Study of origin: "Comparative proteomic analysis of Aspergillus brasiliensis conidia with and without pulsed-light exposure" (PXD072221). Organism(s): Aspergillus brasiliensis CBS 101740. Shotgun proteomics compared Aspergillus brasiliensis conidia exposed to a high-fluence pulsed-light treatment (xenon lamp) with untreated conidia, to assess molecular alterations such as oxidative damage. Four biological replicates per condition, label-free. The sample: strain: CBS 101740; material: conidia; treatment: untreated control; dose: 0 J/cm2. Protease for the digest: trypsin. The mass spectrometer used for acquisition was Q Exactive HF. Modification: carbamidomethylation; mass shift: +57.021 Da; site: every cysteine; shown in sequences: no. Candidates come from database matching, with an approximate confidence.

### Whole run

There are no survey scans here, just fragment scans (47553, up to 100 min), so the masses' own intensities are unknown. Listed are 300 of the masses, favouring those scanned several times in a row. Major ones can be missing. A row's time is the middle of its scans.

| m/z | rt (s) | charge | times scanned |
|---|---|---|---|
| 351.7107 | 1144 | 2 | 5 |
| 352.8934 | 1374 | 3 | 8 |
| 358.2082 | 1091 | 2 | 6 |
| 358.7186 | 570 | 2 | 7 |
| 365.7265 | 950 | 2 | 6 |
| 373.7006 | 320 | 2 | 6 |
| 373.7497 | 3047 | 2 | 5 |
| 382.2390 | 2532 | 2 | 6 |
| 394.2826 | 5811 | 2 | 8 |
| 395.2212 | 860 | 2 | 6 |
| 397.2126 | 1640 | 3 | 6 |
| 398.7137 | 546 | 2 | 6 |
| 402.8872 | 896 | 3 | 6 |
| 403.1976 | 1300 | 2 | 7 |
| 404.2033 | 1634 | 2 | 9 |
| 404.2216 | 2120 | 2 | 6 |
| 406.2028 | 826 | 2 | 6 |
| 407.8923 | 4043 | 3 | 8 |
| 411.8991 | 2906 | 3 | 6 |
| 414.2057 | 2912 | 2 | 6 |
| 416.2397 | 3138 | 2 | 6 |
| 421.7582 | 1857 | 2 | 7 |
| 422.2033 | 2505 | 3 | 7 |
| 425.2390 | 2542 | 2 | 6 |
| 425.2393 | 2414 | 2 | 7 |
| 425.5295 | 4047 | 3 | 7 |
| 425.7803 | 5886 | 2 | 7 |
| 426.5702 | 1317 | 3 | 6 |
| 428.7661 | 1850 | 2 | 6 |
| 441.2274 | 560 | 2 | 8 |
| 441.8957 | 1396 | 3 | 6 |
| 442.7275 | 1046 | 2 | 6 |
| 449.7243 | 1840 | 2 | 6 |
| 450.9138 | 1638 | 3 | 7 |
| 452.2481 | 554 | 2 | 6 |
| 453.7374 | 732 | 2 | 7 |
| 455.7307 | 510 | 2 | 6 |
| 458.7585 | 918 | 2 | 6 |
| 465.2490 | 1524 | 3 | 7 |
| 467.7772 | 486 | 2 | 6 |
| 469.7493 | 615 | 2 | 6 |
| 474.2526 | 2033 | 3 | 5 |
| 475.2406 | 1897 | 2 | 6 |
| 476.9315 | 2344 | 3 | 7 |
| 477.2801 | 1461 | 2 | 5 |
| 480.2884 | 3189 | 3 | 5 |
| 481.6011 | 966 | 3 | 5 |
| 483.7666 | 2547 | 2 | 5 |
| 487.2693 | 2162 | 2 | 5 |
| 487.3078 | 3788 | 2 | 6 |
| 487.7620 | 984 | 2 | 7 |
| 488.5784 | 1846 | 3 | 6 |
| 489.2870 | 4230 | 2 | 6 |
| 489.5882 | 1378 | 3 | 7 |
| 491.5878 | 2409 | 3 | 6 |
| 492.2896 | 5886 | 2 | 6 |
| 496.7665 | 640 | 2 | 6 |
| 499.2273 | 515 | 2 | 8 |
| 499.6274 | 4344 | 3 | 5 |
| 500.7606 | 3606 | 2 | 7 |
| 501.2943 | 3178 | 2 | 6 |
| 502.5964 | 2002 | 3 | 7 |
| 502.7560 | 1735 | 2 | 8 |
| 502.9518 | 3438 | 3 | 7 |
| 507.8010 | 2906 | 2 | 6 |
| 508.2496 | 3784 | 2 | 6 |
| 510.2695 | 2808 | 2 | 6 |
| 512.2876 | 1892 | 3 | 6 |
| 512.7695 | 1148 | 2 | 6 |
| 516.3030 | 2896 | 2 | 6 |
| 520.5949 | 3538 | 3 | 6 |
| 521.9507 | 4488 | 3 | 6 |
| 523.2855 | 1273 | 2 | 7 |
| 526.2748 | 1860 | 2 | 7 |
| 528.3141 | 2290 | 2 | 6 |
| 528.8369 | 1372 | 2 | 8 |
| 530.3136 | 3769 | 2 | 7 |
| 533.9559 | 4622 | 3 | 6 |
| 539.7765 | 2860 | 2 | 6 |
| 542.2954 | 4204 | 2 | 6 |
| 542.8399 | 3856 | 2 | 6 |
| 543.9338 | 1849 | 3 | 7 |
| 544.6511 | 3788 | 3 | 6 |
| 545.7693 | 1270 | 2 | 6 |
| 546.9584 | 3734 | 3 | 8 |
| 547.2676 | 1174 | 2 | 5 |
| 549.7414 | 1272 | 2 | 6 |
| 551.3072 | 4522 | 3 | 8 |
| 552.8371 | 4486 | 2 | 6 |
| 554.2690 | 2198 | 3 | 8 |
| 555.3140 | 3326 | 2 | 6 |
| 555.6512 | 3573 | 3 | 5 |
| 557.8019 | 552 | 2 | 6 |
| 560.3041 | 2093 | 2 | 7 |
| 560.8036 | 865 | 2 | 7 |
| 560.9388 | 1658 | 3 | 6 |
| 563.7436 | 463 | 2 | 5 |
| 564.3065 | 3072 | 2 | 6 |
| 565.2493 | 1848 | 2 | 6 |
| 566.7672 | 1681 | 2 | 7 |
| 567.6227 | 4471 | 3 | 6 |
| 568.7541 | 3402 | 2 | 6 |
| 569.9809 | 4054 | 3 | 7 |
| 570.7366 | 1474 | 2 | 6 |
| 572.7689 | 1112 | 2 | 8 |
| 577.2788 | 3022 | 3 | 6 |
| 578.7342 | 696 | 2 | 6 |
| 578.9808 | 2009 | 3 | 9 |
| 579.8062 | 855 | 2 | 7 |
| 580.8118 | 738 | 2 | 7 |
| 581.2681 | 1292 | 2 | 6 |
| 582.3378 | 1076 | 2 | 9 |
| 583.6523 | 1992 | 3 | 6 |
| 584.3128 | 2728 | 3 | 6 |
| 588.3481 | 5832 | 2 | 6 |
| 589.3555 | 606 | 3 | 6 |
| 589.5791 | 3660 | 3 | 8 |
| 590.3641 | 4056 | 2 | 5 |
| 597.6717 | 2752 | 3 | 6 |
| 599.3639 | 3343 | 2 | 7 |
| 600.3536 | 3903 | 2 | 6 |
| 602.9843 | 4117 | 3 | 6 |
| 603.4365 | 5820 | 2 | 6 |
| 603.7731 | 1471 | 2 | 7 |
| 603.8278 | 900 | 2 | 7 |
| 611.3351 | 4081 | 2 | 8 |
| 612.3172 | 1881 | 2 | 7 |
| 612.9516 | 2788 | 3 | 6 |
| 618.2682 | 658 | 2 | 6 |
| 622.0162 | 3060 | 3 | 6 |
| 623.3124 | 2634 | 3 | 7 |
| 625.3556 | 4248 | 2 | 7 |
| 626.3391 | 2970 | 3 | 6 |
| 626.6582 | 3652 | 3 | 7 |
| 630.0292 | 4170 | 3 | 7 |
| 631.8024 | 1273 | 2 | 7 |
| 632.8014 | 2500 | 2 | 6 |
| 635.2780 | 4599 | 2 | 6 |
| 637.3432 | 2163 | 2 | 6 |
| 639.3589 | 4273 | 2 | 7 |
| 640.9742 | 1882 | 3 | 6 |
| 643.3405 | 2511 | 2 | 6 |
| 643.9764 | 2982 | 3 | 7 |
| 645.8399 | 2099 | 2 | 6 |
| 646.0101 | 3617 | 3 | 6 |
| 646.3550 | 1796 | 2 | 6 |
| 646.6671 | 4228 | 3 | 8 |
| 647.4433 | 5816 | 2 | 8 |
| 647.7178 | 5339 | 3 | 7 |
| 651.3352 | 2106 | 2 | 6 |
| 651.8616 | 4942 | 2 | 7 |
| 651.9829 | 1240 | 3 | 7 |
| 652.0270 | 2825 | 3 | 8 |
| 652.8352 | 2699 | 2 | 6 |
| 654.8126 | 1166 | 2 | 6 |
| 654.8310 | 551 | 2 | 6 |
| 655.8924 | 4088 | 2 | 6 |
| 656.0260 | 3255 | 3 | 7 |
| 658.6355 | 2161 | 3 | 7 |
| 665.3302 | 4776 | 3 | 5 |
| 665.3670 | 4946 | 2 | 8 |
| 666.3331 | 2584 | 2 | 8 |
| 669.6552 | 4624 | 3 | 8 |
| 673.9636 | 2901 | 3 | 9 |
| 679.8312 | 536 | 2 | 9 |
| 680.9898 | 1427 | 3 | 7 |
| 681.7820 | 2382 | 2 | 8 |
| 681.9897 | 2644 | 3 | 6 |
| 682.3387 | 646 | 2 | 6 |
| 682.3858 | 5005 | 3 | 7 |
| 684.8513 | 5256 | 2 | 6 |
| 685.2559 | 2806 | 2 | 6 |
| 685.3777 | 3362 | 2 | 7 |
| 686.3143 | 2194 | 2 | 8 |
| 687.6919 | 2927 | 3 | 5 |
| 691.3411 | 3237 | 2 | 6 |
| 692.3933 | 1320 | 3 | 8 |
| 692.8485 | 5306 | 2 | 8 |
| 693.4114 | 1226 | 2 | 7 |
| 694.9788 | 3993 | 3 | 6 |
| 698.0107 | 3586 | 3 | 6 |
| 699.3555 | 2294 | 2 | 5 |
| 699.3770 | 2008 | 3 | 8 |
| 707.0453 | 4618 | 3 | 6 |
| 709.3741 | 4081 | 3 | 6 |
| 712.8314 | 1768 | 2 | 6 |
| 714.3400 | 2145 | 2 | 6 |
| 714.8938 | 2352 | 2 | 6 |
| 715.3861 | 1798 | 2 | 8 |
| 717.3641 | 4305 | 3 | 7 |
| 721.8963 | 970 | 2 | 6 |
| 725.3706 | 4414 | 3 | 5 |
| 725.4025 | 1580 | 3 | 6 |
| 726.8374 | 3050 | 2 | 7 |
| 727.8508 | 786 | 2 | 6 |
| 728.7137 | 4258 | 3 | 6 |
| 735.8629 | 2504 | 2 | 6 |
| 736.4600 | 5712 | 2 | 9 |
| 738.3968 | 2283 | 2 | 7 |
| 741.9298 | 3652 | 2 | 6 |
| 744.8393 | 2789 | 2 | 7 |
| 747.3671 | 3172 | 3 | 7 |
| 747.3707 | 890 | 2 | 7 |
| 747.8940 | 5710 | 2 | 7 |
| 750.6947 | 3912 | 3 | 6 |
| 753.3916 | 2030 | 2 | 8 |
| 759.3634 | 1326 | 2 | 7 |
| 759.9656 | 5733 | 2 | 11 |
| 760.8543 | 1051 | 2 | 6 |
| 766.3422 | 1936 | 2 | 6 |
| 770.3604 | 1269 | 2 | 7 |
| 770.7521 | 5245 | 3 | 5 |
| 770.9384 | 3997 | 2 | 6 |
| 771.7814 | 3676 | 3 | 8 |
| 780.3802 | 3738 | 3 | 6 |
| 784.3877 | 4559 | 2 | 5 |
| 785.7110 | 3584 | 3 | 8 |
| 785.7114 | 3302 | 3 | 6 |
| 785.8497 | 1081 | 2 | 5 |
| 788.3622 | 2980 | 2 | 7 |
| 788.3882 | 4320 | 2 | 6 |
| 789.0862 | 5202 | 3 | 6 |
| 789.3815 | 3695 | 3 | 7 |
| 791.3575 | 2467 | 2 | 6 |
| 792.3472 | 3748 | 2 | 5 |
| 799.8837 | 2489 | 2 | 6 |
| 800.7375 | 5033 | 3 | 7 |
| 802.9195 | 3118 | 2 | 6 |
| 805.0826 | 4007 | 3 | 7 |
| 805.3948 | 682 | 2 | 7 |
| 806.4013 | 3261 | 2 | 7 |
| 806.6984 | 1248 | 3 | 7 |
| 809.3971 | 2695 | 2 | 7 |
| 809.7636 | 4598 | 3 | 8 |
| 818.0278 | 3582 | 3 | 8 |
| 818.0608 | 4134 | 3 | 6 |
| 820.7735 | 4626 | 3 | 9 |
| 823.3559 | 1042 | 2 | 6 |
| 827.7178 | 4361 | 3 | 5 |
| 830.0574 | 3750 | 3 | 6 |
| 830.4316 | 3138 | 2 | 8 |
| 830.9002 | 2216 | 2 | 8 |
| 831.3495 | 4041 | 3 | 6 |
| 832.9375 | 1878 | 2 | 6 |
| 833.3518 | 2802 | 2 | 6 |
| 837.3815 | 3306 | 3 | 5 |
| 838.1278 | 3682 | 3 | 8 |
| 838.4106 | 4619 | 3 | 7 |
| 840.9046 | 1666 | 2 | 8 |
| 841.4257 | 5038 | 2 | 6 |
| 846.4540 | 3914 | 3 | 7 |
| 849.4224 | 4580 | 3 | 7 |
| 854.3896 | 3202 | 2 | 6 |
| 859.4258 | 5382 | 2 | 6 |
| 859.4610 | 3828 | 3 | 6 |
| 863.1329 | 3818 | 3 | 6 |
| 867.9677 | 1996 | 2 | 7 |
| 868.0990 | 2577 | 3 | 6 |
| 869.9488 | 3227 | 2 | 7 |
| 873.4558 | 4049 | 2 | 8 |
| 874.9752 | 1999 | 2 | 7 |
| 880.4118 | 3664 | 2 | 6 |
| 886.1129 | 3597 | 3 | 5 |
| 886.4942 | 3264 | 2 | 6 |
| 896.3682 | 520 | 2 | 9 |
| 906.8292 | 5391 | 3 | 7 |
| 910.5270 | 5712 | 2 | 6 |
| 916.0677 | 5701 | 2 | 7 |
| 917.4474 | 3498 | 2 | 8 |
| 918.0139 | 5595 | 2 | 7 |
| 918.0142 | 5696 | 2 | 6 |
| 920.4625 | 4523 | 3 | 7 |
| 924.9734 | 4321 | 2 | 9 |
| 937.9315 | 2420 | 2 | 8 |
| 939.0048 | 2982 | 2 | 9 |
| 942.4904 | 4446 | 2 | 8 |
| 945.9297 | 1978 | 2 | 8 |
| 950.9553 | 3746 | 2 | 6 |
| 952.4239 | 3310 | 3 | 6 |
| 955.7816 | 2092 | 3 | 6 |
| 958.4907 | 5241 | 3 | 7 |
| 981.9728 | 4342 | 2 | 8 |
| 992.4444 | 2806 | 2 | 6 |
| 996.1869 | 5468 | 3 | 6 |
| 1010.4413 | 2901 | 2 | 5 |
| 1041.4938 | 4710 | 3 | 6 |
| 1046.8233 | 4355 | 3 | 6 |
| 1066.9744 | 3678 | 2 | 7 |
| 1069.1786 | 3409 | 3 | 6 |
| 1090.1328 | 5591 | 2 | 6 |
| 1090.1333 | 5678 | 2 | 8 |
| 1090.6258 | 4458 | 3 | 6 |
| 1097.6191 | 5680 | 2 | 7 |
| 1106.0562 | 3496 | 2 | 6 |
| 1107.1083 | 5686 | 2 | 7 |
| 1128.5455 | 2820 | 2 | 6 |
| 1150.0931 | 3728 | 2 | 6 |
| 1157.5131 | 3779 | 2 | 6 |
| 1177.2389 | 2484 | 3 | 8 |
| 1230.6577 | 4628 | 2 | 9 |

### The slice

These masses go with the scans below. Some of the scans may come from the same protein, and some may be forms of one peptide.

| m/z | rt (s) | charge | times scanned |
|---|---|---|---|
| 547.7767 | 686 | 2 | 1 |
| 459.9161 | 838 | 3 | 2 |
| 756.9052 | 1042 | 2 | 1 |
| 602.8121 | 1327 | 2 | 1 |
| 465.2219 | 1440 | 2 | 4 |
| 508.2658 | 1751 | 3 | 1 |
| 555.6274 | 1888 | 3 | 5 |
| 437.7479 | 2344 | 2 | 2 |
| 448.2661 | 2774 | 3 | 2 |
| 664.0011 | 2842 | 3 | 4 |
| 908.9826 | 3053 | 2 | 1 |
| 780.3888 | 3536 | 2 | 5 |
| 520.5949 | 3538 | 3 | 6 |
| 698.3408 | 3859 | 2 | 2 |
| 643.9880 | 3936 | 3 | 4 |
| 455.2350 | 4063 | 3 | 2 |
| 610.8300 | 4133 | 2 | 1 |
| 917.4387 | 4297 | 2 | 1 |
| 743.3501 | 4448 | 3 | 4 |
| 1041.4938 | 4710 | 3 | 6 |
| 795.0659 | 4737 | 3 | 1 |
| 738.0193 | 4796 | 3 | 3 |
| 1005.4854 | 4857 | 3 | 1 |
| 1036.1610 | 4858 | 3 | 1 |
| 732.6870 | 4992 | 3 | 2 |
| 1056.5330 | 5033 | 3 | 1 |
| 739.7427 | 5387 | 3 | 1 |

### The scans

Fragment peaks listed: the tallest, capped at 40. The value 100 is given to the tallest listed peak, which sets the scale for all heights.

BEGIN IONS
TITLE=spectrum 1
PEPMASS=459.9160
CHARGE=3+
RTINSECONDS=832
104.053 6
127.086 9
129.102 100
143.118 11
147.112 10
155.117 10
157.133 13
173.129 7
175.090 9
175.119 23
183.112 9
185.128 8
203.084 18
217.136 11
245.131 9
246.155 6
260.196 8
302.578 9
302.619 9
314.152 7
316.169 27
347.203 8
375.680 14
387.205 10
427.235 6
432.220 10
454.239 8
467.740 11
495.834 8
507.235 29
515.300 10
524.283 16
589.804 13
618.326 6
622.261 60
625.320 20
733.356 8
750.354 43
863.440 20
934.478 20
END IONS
Top candidate: K(me)GMLAIKDCTAR - 40%
Protein: Peptidase metallopeptidase domain-containing protein (ASPBRDRAFT_36076, A0A1L9UZ32), if the peptide is right
Marked peaks:
* 104.053 = imm(M)
* 157.133 = int. LA-CO
* 175.119 = y1
* 183.112 = b2-NH3
* 185.128 = int. LA
* 217.136 = int. ML-CO
* 245.131 = int. ML
* 246.155 = y2
* 314.152 = b3-NH3
* 316.169 = int. MLA
* 347.203 = y3
* 375.680 = y6++
* 427.235 = b4-NH3
* 432.220 = y7++
* 454.239 = precursor-NH3+++
* 467.740 = y8++
* 507.235 = y4
* 515.300 = b5
* 524.283 = y9++
* 589.804 = y10++
* 622.261 = y5
* 750.354 = y6
* 863.440 = y7
* 934.478 = y8

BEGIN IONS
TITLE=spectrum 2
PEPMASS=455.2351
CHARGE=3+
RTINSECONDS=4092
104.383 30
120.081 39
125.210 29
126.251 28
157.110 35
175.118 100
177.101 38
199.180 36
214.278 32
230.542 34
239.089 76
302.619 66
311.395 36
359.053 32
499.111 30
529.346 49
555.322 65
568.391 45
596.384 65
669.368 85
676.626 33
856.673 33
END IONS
Top candidate: unidentified

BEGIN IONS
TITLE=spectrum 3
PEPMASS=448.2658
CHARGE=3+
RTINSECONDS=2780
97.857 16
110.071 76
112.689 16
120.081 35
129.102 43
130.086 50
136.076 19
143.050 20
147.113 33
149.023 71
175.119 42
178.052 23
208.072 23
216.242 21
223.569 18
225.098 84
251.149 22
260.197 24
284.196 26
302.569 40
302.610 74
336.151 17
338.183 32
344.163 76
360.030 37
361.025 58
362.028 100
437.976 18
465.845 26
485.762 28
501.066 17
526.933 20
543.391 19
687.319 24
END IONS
Top candidate: SHLPDHILGLIK - 99%
Protein: Citrate synthase (ASPBRDRAFT_46350, A0A1L9UBK7)
Marked peaks:
* 110.071 = imm(H)
* 129.102 = y1-H2O
* 130.086 = y1-NH3
* 147.113 = y1
* 225.098 = b2
* 260.197 = y2
* 284.196 = int. ILG
* 338.183 = b3
* 344.163 = b6++
* 485.762 = b9++
* 543.391 = y5
* 687.319 = b6

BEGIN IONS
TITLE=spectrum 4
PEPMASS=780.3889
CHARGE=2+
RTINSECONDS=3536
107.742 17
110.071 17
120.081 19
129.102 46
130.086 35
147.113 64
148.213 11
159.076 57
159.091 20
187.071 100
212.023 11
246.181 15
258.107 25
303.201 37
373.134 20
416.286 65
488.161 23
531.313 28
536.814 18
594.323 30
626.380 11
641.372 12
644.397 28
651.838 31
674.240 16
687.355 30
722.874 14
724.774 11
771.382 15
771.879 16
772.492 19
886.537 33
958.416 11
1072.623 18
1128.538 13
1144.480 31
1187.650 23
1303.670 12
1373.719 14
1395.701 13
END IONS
Top candidate: DAADDWNKLDLGVK - 99%
Protein: Peptidase metallopeptidase domain-containing protein (ASPBRDRAFT_36076, A0A1L9UZ32)
Marked peaks:
* 129.102 = y1-H2O
* 130.086 = y1-NH3
* 147.113 = y1
* 159.076 = a2
* 159.091 = imm(W)
* 187.071 = b2
* 246.181 = y2
* 258.107 = b3
* 303.201 = y3
* 373.134 = b4
* 416.286 = y4
* 488.161 = b5
* 531.313 = y5
* 536.814 = y9++
* 594.323 = y10++
* 626.380 = y6-H2O
* 644.397 = y6
* 651.838 = y11++
* 674.240 = b6
* 687.355 = y12++
* 722.874 = y13++
* 771.382 = precursor-H2O++
* 771.879 = precursor-NH3++
* 772.492 = y7
* 886.537 = y8
* 1072.623 = y9
* 1144.480 = b10
* 1187.650 = y10
* 1373.719 = y12

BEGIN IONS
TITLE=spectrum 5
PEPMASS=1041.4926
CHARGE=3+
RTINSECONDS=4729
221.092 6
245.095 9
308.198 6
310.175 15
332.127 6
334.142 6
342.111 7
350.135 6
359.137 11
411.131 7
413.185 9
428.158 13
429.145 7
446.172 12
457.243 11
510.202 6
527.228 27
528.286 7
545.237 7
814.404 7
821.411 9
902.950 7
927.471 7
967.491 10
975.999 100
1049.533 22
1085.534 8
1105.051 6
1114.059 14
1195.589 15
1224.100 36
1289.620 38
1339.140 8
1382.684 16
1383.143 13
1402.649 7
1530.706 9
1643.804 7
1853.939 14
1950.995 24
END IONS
Top candidate: NPM(ox)SVMGYEFPPLLQTTDRDSAQAFYK - 99%
Protein: Peptidase metallopeptidase domain-containing protein (ASPBRDRAFT_36076, A0A1L9UZ32)
Marked peaks:
* 221.092 = int. GY
* 245.095 = int. PM(ox)
* 308.198 = int. PPL
* 310.175 = y2
* 332.127 = int. PM(ox)S
* 334.142 = int. M(ox)SV
* 342.111 = b3-NH3
* 350.135 = int. GYE
* 359.137 = b3
* 428.158 = b4-H2O
* 429.145 = b4-NH3
* 446.172 = b4
* 457.243 = y3
* 527.228 = b5-H2O
* 528.286 = y4
* 545.237 = b5
* 814.404 = y7
* 927.471 = y16++
* 967.491 = y17-NH3++
* 975.999 = y17++
* 1049.533 = y18++
* 1085.534 = y9
* 1105.051 = y19-H2O++
* 1114.059 = y19++
* 1195.589 = y20++
* 1224.100 = y21++
* 1289.620 = y22++
* 1339.140 = y23++
* 1382.684 = y24++
* 1402.649 = y12
* 1530.706 = y13
* 1643.804 = y14
* 1853.939 = y16
* 1950.995 = y17

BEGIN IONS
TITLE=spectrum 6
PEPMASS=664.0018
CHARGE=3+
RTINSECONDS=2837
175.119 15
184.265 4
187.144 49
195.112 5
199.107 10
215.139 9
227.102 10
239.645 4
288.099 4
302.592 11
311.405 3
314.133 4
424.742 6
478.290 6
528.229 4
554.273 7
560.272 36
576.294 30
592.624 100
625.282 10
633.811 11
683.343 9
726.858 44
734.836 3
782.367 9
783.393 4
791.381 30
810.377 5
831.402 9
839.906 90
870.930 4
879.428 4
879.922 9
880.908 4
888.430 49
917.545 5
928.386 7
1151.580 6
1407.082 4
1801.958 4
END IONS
Top candidate: none found

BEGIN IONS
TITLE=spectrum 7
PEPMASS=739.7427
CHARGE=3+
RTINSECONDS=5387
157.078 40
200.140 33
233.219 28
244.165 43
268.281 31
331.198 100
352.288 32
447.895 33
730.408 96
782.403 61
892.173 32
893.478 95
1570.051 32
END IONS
Top candidate: TGNVDLVTLALNLYTQGISPK - 60%
Protein: 2-isopropylmalate synthase (ASPBRDRAFT_39403, A0A1L9URD3), if the peptide is right
Marked peaks:
* 244.165 = y2
* 331.198 = y3
* 730.408 = y7
* 782.403 = b8-H2O
* 893.478 = y8

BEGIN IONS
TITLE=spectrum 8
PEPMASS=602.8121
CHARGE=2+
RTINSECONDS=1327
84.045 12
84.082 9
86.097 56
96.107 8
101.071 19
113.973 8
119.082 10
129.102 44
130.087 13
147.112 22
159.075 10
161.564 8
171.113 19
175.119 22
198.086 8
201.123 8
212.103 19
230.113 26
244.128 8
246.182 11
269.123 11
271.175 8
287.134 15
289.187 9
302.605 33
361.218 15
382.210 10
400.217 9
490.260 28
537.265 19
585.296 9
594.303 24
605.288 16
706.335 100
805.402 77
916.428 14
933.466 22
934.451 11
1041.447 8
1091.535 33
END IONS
Top candidate: unknown

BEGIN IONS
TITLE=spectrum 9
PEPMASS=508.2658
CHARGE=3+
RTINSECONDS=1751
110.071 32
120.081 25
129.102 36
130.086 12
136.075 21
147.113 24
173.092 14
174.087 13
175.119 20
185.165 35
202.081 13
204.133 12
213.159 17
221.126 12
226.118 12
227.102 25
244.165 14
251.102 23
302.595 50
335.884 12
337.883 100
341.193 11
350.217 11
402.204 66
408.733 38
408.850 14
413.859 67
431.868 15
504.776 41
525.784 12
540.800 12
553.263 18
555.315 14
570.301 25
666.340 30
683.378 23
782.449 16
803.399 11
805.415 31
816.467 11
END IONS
Top candidate: NSEIAPEVLTQHGK - 99%
Protein: Citrate synthase (ASPBRDRAFT_46350, A0A1L9UBK7)
Marked peaks:
* 110.071 = imm(H)
* 129.102 = y1-H2O
* 130.086 = y1-NH3
* 147.113 = y1
* 174.087 = a2
* 202.081 = b2
* 204.133 = y2
* 341.193 = y3
* 504.776 = y9++
* 570.301 = y5
* 683.378 = y6
* 782.449 = y7

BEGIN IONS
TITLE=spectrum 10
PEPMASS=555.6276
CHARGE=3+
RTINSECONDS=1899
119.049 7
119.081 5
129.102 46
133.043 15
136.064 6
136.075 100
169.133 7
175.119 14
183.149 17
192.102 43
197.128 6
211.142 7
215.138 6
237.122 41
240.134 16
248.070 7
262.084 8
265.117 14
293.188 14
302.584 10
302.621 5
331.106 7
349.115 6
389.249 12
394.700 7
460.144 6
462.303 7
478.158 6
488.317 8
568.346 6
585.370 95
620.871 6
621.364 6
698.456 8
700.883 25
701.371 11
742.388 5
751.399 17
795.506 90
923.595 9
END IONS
Top candidate: YTCSTEKPIPVTIR - 99%
Protein: Peptidase metallopeptidase domain-containing protein (ASPBRDRAFT_36076, A0A1L9UZ32)
Marked peaks:
* 133.043 = imm(C(cam))
* 136.075 = imm(Y)
* 169.133 = int. PV-CO
* 175.119 = y1
* 183.149 = int. PI-CO
* 197.128 = int. PV
* 211.142 = int. PI
* 215.138 = int. TI
* 237.122 = a2
* 248.070 = int. CS
* 262.084 = int. TC
* 265.117 = b2
* 293.188 = y5++
* 331.106 = int. TCS-H2O
* 349.115 = int. TCS
* 389.249 = y3
* 462.303 = y8++
* 478.158 = int. CSTE
* 488.317 = y4
* 568.346 = y5-NH3
* 585.370 = y5
* 620.871 = y11++
* 698.456 = y6
* 700.883 = y12++
* 751.399 = y13++
* 795.506 = y7
* 923.595 = y8

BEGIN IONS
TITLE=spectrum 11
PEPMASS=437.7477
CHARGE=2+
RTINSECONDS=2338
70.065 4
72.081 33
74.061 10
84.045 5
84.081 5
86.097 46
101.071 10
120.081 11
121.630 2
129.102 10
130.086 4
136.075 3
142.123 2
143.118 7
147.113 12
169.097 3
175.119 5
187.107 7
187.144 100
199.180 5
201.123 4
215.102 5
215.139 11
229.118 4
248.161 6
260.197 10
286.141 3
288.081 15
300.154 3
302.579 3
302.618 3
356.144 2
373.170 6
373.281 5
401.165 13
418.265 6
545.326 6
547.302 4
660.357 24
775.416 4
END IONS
Top candidate: VDIEGLTK - 95%
Protein: 2-isopropylmalate synthase (ASPBRDRAFT_39403, A0A1L9URD3)
Marked peaks:
* 72.081 = imm(V)
* 74.061 = imm(T)
* 84.045 = imm(E-H2O)
* 84.081 = imm(K-NH3)
* 86.097 = imm(L/I)
* 129.102 = y1-H2O
* 130.086 = y1-NH3
* 147.113 = y1
* 187.107 = a2
* 201.123 = y4-NH3++
* 215.102 = b2
* 248.161 = y2
* 300.154 = int. IEG
* 418.265 = y4
* 547.302 = y5
* 775.416 = y7

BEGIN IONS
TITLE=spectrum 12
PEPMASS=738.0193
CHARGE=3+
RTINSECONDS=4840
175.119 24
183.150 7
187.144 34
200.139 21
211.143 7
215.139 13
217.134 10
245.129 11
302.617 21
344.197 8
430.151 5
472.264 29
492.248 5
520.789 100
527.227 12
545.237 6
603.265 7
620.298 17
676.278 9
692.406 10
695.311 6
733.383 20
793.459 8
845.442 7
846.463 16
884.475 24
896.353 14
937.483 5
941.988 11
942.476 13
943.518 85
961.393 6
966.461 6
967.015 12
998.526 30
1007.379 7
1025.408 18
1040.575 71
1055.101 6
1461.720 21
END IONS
Compared with scan 5, the neutral mass is about 910.42 Da lighter. The peaks in common include that scan's b5. Shifted by that mass, divided by the ion's charge: that scan's y9 to 175.119 (y1 here), y13 to 620.298 (y5 here), y14 to 733.383 (y6 here), y16 to 943.518 (y8 here), y16++ to 472.264 (y8++ here).
Top candidate: NPM(ox)SVMGYEFPPLLQTTDR - 98%
Protein: Peptidase metallopeptidase domain-containing protein (ASPBRDRAFT_36076, A0A1L9UZ32)
Marked peaks:
* 175.119 = y1
* 183.150 = int. PL-CO
* 211.143 = int. PL
* 217.134 = int. FP-CO
* 245.129 = int. FP
* 472.264 = y8++
* 492.248 = y4
* 520.789 = y9++
* 527.227 = b5-H2O
* 545.237 = b5
* 603.265 = y5-NH3
* 620.298 = y5
* 676.278 = b6
* 733.383 = y6
* 846.463 = y7
* 896.353 = b8
* 943.518 = y8
* 1007.379 = b9-H2O
* 1025.408 = b9
* 1040.575 = y9
* 1461.720 = y12-H2O

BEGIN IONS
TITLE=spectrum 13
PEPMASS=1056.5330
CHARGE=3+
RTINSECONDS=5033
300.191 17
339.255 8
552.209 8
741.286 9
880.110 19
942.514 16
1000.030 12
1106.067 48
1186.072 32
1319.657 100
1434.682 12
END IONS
Top candidate: SLVETPGLCPDDVWLQVLSPCREDLIR - 60%
Protein: 2-isopropylmalate synthase (ASPBRDRAFT_39403, A0A1L9URD3), if the peptide is right
Marked peaks:
* 300.191 = b3
* 942.514 = y15++
* 1000.030 = y16++
* 1106.067 = y18++
* 1186.072 = y19++
* 1319.657 = y22++
* 1434.682 = y24++

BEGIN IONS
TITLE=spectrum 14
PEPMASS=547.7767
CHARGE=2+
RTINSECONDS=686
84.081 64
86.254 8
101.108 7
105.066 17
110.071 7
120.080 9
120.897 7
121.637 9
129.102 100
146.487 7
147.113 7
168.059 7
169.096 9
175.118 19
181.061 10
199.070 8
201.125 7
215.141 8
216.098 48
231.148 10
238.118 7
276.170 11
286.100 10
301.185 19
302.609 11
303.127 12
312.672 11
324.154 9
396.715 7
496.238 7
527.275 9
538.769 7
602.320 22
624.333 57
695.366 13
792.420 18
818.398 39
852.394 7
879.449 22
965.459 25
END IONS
Top candidate: SQSPAPPEPGK - 99%
Protein: 2-isopropylmalate synthase (ASPBRDRAFT_39403, A0A1L9URD3)
Marked peaks:
* 84.081 = imm(K-NH3)
* 101.108 = imm(K)
* 129.102 = y1-H2O
* 147.113 = y1
* 199.070 = b2-NH3
* 216.098 = b2
* 286.100 = b3-NH3
* 301.185 = y3
* 303.127 = b3
* 312.672 = y6++
* 324.154 = int. PPE
* 396.715 = y8++
* 527.275 = y5
* 538.769 = precursor-H2O++
* 624.333 = y6
* 695.366 = y7
* 792.420 = y8
* 879.449 = y9

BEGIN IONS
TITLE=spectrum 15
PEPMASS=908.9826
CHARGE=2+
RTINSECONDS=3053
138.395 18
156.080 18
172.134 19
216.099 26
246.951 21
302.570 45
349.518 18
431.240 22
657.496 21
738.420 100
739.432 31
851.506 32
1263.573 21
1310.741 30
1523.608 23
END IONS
Top candidate: SQYQTGSTILPPLQQR - 90%
Protein: Velvet domain-containing protein (ASPBRDRAFT_598754, A0A1L9UH14)
Marked peaks:
* 216.099 = b2
* 431.240 = y3
* 738.420 = y6
* 851.506 = y7
* 1310.741 = y12

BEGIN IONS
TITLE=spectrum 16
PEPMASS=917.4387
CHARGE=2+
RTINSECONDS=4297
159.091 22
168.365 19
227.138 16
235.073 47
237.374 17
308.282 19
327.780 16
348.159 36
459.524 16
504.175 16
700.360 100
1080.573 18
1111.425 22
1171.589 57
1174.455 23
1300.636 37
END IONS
Top candidate: SM(ox)LWEGSVLDPEEGIR - 90%
Protein: Citrate synthase (ASPBRDRAFT_46350, A0A1L9UBK7)
Marked peaks:
* 159.091 = imm(W)
* 235.073 = b2
* 348.159 = b3
* 700.360 = y6
* 1171.589 = y11
* 1300.636 = y12

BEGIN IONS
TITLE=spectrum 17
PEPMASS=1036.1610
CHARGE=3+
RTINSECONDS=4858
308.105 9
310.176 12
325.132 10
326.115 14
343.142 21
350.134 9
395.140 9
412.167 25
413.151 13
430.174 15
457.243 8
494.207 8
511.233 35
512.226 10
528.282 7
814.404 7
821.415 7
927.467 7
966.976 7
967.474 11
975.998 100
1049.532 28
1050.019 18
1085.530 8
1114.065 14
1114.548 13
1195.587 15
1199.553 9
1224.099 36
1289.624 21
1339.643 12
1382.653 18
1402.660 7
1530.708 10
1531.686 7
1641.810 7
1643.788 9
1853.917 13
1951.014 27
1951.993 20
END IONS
Compared with scan 5, the neutral mass is about 15.99 Da lighter. Shared peaks include that scan's y17, y17++, y18++, y19++, y20++, y21++, y22++ and y24++. Moved by the same mass: that scan's b3 to 343.142, b4 to 430.174.
Top candidate: NPMSVMGYEFPPLLQTTDRDSAQAFYK - 99%
Protein: Peptidase metallopeptidase domain-containing protein (ASPBRDRAFT_36076, A0A1L9UZ32)
Marked peaks:
* 310.176 = y2
* 325.132 = b3-H2O
* 326.115 = b3-NH3
* 343.142 = b3
* 350.134 = int. GYE
* 412.167 = b4-H2O
* 413.151 = b4-NH3
* 430.174 = b4
* 457.243 = y3
* 511.233 = b5-H2O
* 512.226 = b5-NH3
* 528.282 = y4
* 814.404 = y7
* 927.467 = y16++
* 966.976 = y17-H2O++
* 967.474 = y17-NH3++
* 975.998 = y17++
* 1049.532 = y18++
* 1085.530 = y9
* 1114.065 = y19++
* 1195.587 = y20++
* 1224.099 = y21++
* 1289.624 = y22++
* 1382.653 = y24++
* 1402.660 = y12
* 1530.708 = y13
* 1643.788 = y14
* 1853.917 = y16
* 1951.014 = y17

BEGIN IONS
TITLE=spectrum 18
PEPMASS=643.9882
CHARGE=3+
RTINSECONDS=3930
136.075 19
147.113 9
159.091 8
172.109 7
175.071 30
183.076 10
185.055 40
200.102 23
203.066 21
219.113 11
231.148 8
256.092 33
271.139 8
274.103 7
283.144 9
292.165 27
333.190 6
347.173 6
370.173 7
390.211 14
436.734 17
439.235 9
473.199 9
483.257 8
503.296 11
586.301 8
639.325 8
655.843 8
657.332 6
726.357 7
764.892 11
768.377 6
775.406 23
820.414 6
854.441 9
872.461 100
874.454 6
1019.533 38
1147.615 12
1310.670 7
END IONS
Top candidate: DSAQAFYKFPGSQLGWK - 99%
Protein: Peptidase metallopeptidase domain-containing protein (ASPBRDRAFT_36076, A0A1L9UZ32)
Marked peaks:
* 136.075 = imm(Y)
* 147.113 = y1
* 159.091 = imm(W)
* 172.109 = int. AQ-CO
* 175.071 = a2
* 185.055 = b2-H2O
* 200.102 = int. AQ
* 203.066 = b2
* 219.113 = int. AF
* 256.092 = b3-H2O
* 271.139 = int. AQA
* 274.103 = b3
* 292.165 = int. YK
* 333.190 = y2
* 370.173 = int. PGSQ
* 390.211 = y3
* 436.734 = y8++
* 439.235 = int. FYK
* 473.199 = b5
* 483.257 = int. PGSQL
* 503.296 = y4
* 586.301 = int. FYKF
* 655.843 = y11++
* 764.892 = y13++
* 775.406 = y7
* 820.414 = y14-NH3++
* 854.441 = y8-H2O
* 872.461 = y8
* 1019.533 = y9
* 1147.615 = y10
* 1310.670 = y11

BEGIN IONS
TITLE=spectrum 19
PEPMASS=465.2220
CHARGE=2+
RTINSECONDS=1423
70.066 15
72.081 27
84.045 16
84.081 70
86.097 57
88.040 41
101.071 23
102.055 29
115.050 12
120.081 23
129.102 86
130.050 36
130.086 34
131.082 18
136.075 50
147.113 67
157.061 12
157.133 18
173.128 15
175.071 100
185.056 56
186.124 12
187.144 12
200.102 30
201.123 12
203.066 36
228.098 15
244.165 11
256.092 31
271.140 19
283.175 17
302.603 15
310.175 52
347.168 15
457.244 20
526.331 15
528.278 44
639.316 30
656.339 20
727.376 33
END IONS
Compared with scan 17, this peptide measures about 2177.03 Da lighter. Recurring here: scan 17's y2, y3 and y4.
Top candidate: DSAQAFYK - 99%
Protein: Peptidase metallopeptidase domain-containing protein (ASPBRDRAFT_36076, A0A1L9UZ32)
Marked peaks:
* 84.045 = imm(Q-NH3)
* 84.081 = imm(K-NH3)
* 88.040 = a1
* 101.071 = imm(Q)
* 120.081 = imm(F)
* 129.102 = y1-H2O
* 130.086 = y1-NH3
* 136.075 = imm(Y)
* 147.113 = y1
* 175.071 = a2
* 185.056 = b2-H2O
* 200.102 = int. AQ
* 203.066 = b2
* 256.092 = b3-H2O
* 271.140 = int. AQA
* 310.175 = y2
* 347.168 = int. QAF
* 457.244 = y3
* 528.278 = y4
* 639.316 = y5-NH3
* 656.339 = y5
* 727.376 = y6

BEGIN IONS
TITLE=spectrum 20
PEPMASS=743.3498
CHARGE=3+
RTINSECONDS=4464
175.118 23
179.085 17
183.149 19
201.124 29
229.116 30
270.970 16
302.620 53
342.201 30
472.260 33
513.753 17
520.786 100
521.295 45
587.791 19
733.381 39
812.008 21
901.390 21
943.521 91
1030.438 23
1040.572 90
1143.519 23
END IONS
Against scan 12, the neutral mass is about 15.99 Da heavier. Recurring here: scan 12's y1, y6, y8, y8++, y9 and y9++.
Top candidate: NPM(ox)SVM(ox)GYEFPPLLQTTDR - 60%
Protein: Peptidase metallopeptidase domain-containing protein (ASPBRDRAFT_36076, A0A1L9UZ32), if the peptide is right
Marked peaks:
* 175.118 = y1
* 472.260 = y8++
* 520.786 = y9++
* 733.381 = y6
* 943.521 = y8
* 1040.572 = y9

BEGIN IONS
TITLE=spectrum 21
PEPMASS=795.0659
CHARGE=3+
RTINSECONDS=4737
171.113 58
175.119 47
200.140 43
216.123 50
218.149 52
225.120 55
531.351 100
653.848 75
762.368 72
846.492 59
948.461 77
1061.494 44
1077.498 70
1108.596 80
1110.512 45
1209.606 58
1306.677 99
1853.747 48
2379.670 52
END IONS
Top candidate: GLNKADYWEPTFDDSISLLAK - 90%
Protein: Citrate synthase (ASPBRDRAFT_46350, A0A1L9UBK7)
Marked peaks:
* 171.113 = b2
* 200.140 = y2-H2O
* 218.149 = y2
* 531.351 = y5
* 653.848 = y12++
* 762.368 = b7
* 846.492 = y8
* 948.461 = b8
* 1077.498 = b9
* 1108.596 = y10
* 1110.512 = b20-NH3++
* 1306.677 = y12

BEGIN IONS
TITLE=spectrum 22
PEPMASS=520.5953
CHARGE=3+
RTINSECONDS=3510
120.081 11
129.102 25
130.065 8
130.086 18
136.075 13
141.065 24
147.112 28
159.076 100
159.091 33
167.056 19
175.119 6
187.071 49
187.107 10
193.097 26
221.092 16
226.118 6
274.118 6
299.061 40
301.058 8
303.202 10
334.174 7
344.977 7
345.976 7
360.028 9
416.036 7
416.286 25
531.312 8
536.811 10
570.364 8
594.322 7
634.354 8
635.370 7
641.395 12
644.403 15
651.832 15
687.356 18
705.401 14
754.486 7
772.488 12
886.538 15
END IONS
The same neutral mass as scan 4, at another charge and at about the same time. Recurring here: that scan's y5, y6, y7, y8, y9++, y10++, y11++ and y12++.
Top candidate: DAADDWNKLDLGVK - 99%
Protein: Peptidase metallopeptidase domain-containing protein (ASPBRDRAFT_36076, A0A1L9UZ32)
Marked peaks:
* 129.102 = y1-H2O
* 130.086 = y1-NH3
* 147.112 = y1
* 159.076 = a2
* 159.091 = imm(W)
* 187.071 = b2
* 303.202 = y3
* 416.286 = y4
* 531.312 = y5
* 536.811 = y9++
* 594.322 = y10++
* 644.403 = y6
* 651.832 = y11++
* 687.356 = y12++
* 754.486 = y7-H2O
* 772.488 = y7
* 886.538 = y8

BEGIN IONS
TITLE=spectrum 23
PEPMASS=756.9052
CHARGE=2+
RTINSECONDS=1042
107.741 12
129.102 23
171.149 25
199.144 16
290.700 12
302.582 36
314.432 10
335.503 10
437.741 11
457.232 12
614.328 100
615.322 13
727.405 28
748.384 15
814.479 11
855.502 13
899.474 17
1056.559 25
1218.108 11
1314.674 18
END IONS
Top candidate: VVEESNKIPVNER - 90%
Protein: 2-isopropylmalate synthase (ASPBRDRAFT_39403, A0A1L9URD3)
Marked peaks:
* 171.149 = a2
* 199.144 = b2
* 457.232 = b4
* 614.328 = y5
* 727.405 = y6
* 748.384 = precursor-NH3++
* 855.502 = y7
* 899.474 = b8
* 1056.559 = y9
* 1314.674 = y11

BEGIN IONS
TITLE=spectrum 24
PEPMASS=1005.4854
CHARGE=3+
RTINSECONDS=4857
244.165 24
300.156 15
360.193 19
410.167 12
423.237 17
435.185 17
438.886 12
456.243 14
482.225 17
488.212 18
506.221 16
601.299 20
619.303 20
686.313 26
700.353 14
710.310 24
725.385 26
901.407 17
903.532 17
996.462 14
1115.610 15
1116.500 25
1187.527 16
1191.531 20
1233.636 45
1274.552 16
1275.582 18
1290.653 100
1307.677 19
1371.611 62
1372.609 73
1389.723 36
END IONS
Top candidate: M(ox)LVDIGYKEIEVSFPSASQTDFDFTR selected as M+3 - 90%
Protein: 2-isopropylmalate synthase (ASPBRDRAFT_39403, A0A1L9URD3)
Marked peaks:
* 360.193 = b3
* 423.237 = y3
* 506.221 = y8-H2O++
* 686.313 = y12++
* 901.407 = y7
* 1116.500 = y9
* 1187.527 = y10
* 1274.552 = y11
* 1290.653 = b11-NH3
* 1307.677 = b11
* 1371.611 = y12
* 1372.609 = y12 13C
* 1389.723 = b12-NH3

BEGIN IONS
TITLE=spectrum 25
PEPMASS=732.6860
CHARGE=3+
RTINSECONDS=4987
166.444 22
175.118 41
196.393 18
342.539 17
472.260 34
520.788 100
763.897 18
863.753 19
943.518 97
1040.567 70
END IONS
Compared with scan 12, the neutral mass is about 16.00 Da lighter. Recurring here: scan 12's y1, y8, y8++, y9 and y9++.
Top candidate: NPMSVMGYEFPPLLQTTDR - 60%
Protein: Peptidase metallopeptidase domain-containing protein (ASPBRDRAFT_36076, A0A1L9UZ32), if the peptide is right
Marked peaks:
* 175.118 = y1
* 472.260 = y8++
* 520.788 = y9++
* 943.518 = y8
* 1040.567 = y9

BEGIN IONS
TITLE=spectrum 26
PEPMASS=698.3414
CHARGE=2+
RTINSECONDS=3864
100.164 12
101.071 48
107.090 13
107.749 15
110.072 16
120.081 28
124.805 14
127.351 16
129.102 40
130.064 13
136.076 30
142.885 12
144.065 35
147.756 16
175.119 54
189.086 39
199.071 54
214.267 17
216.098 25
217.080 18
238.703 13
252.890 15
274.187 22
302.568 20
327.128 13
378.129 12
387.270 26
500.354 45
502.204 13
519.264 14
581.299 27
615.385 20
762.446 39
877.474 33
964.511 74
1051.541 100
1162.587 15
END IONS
Top candidate: DTQSSDFDLIVR - 99%
Protein: Velvet domain-containing protein (ASPBRDRAFT_598754, A0A1L9UH14)
Marked peaks:
* 101.071 = imm(Q)
* 120.081 = imm(F)
* 175.119 = y1
* 189.086 = a2
* 199.071 = b2-H2O
* 216.098 = int. QS
* 217.080 = b2
* 274.187 = y2
* 327.128 = b3-H2O
* 378.129 = int. DFD
* 387.270 = y3
* 500.354 = y4
* 581.299 = y10-H2O++
* 615.385 = y5
* 762.446 = y6
* 877.474 = y7
* 964.511 = y8
* 1051.541 = y9
* 1162.587 = y10-NH3

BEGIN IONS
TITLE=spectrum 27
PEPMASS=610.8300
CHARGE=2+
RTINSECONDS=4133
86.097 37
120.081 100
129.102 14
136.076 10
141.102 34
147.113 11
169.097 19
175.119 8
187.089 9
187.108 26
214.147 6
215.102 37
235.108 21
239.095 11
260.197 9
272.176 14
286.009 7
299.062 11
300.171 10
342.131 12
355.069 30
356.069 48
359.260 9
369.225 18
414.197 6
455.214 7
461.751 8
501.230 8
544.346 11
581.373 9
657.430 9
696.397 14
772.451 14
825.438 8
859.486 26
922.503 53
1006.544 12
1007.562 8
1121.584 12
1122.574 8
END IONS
Top candidate: VDFSDINAVIK - 99%
Protein: 2-isopropylmalate synthase (ASPBRDRAFT_39403, A0A1L9URD3)
Marked peaks:
* 86.097 = imm(L/I)
* 120.081 = imm(F)
* 129.102 = y1-H2O
* 147.113 = y1
* 187.108 = a2
* 215.102 = b2
* 235.108 = int. FS
* 260.197 = y2
* 359.260 = y3
* 414.197 = int. DINA
* 544.346 = y5
* 657.430 = y6
* 772.451 = y7
* 859.486 = y8
* 1006.544 = y9
* 1121.584 = y10

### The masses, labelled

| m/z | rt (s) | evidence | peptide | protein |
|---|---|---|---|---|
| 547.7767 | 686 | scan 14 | SQSPAPPEPGK | 2-isopropylmalate synthase (A0A1L9URD3) |
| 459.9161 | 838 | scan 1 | K(me)GMLAIKDCTAR (only a guess) | Peptidase metallopeptidase domain-containing protein (A0A1L9UZ32), if the peptide is right |
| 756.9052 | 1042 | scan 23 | VVEESNKIPVNER | 2-isopropylmalate synthase (A0A1L9URD3) |
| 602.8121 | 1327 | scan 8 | unassigned | - |
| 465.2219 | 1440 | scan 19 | DSAQAFYK | Peptidase metallopeptidase domain-containing protein (A0A1L9UZ32) |
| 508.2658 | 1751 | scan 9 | NSEIAPEVLTQHGK | Citrate synthase (A0A1L9UBK7) |
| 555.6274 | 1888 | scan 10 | YTCSTEKPIPVTIR | Peptidase metallopeptidase domain-containing protein (A0A1L9UZ32) |
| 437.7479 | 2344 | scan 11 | VDIEGLTK | 2-isopropylmalate synthase (A0A1L9URD3) |
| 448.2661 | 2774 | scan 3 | SHLPDHILGLIK | Citrate synthase (A0A1L9UBK7) |
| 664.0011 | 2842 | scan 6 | unassigned | - |
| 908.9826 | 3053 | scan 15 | SQYQTGSTILPPLQQR | Velvet domain-containing protein (A0A1L9UH14) |
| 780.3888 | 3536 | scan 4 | DAADDWNKLDLGVK | Peptidase metallopeptidase domain-containing protein (A0A1L9UZ32) |
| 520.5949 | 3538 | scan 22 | DAADDWNKLDLGVK | Peptidase metallopeptidase domain-containing protein (A0A1L9UZ32) |
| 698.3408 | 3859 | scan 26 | DTQSSDFDLIVR | Velvet domain-containing protein (A0A1L9UH14) |
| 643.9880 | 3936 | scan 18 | DSAQAFYKFPGSQLGWK | Peptidase metallopeptidase domain-containing protein (A0A1L9UZ32) |
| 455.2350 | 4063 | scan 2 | unassigned | - |
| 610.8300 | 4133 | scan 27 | VDFSDINAVIK | 2-isopropylmalate synthase (A0A1L9URD3) |
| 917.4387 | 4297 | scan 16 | SM(ox)LWEGSVLDPEEGIR | Citrate synthase (A0A1L9UBK7) |
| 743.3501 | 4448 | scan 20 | NPM(ox)SVM(ox)GYEFPPLLQTTDR (uncertain) | Peptidase metallopeptidase domain-containing protein (A0A1L9UZ32), if the peptide is right |
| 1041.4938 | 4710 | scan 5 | NPM(ox)SVMGYEFPPLLQTTDRDSAQAFYK | Peptidase metallopeptidase domain-containing protein (A0A1L9UZ32) |
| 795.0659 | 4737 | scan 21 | GLNKADYWEPTFDDSISLLAK | Citrate synthase (A0A1L9UBK7) |
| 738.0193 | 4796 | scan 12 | NPM(ox)SVMGYEFPPLLQTTDR | Peptidase metallopeptidase domain-containing protein (A0A1L9UZ32) |
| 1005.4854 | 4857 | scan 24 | M(ox)LVDIGYKEIEVSFPSASQTDFDFTR selected as M+3 | 2-isopropylmalate synthase (A0A1L9URD3) |
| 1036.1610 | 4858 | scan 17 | NPMSVMGYEFPPLLQTTDRDSAQAFYK | Peptidase metallopeptidase domain-containing protein (A0A1L9UZ32) |
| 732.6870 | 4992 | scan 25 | NPMSVMGYEFPPLLQTTDR (uncertain) | Peptidase metallopeptidase domain-containing protein (A0A1L9UZ32), if the peptide is right |
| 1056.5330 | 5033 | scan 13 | SLVETPGLCPDDVWLQVLSPCREDLIR (uncertain) | 2-isopropylmalate synthase (A0A1L9URD3), if the peptide is right |
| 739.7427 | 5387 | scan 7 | TGNVDLVTLALNLYTQGISPK (uncertain) | 2-isopropylmalate synthase (A0A1L9URD3), if the peptide is right |

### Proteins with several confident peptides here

- Scans 3, 9, 16 and 21: 4 peptides of Citrate synthase (ASPBRDRAFT_46350, A0A1L9UBK7). These scans cover residues 78-93, 146-157, 189-209 and 386-399 of its 466 residues.
- Scans 4, 5, 10, 12, 17, 18, 19 and 22: 6 peptides of Peptidase metallopeptidase domain-containing protein (ASPBRDRAFT_36076, A0A1L9UZ32). These scans cover residues 62-75, 127-140 and 230-265 of its 284 residues. Scans 1, 20 and 25 may belong here too.
- Scans 11, 14, 23, 24 and 27: 5 peptides of 2-isopropylmalate synthase (ASPBRDRAFT_39403, A0A1L9URD3). These scans cover residues 62-87, 305-328, 463-473 and 614-621 of its 626 residues. Scans 7 and 13 may belong here too.
- Scans 15 and 26: 2 peptides of Velvet domain-containing protein (ASPBRDRAFT_598754, A0A1L9UH14). These scans cover residues 14-25 and 358-373 of its 434 residues.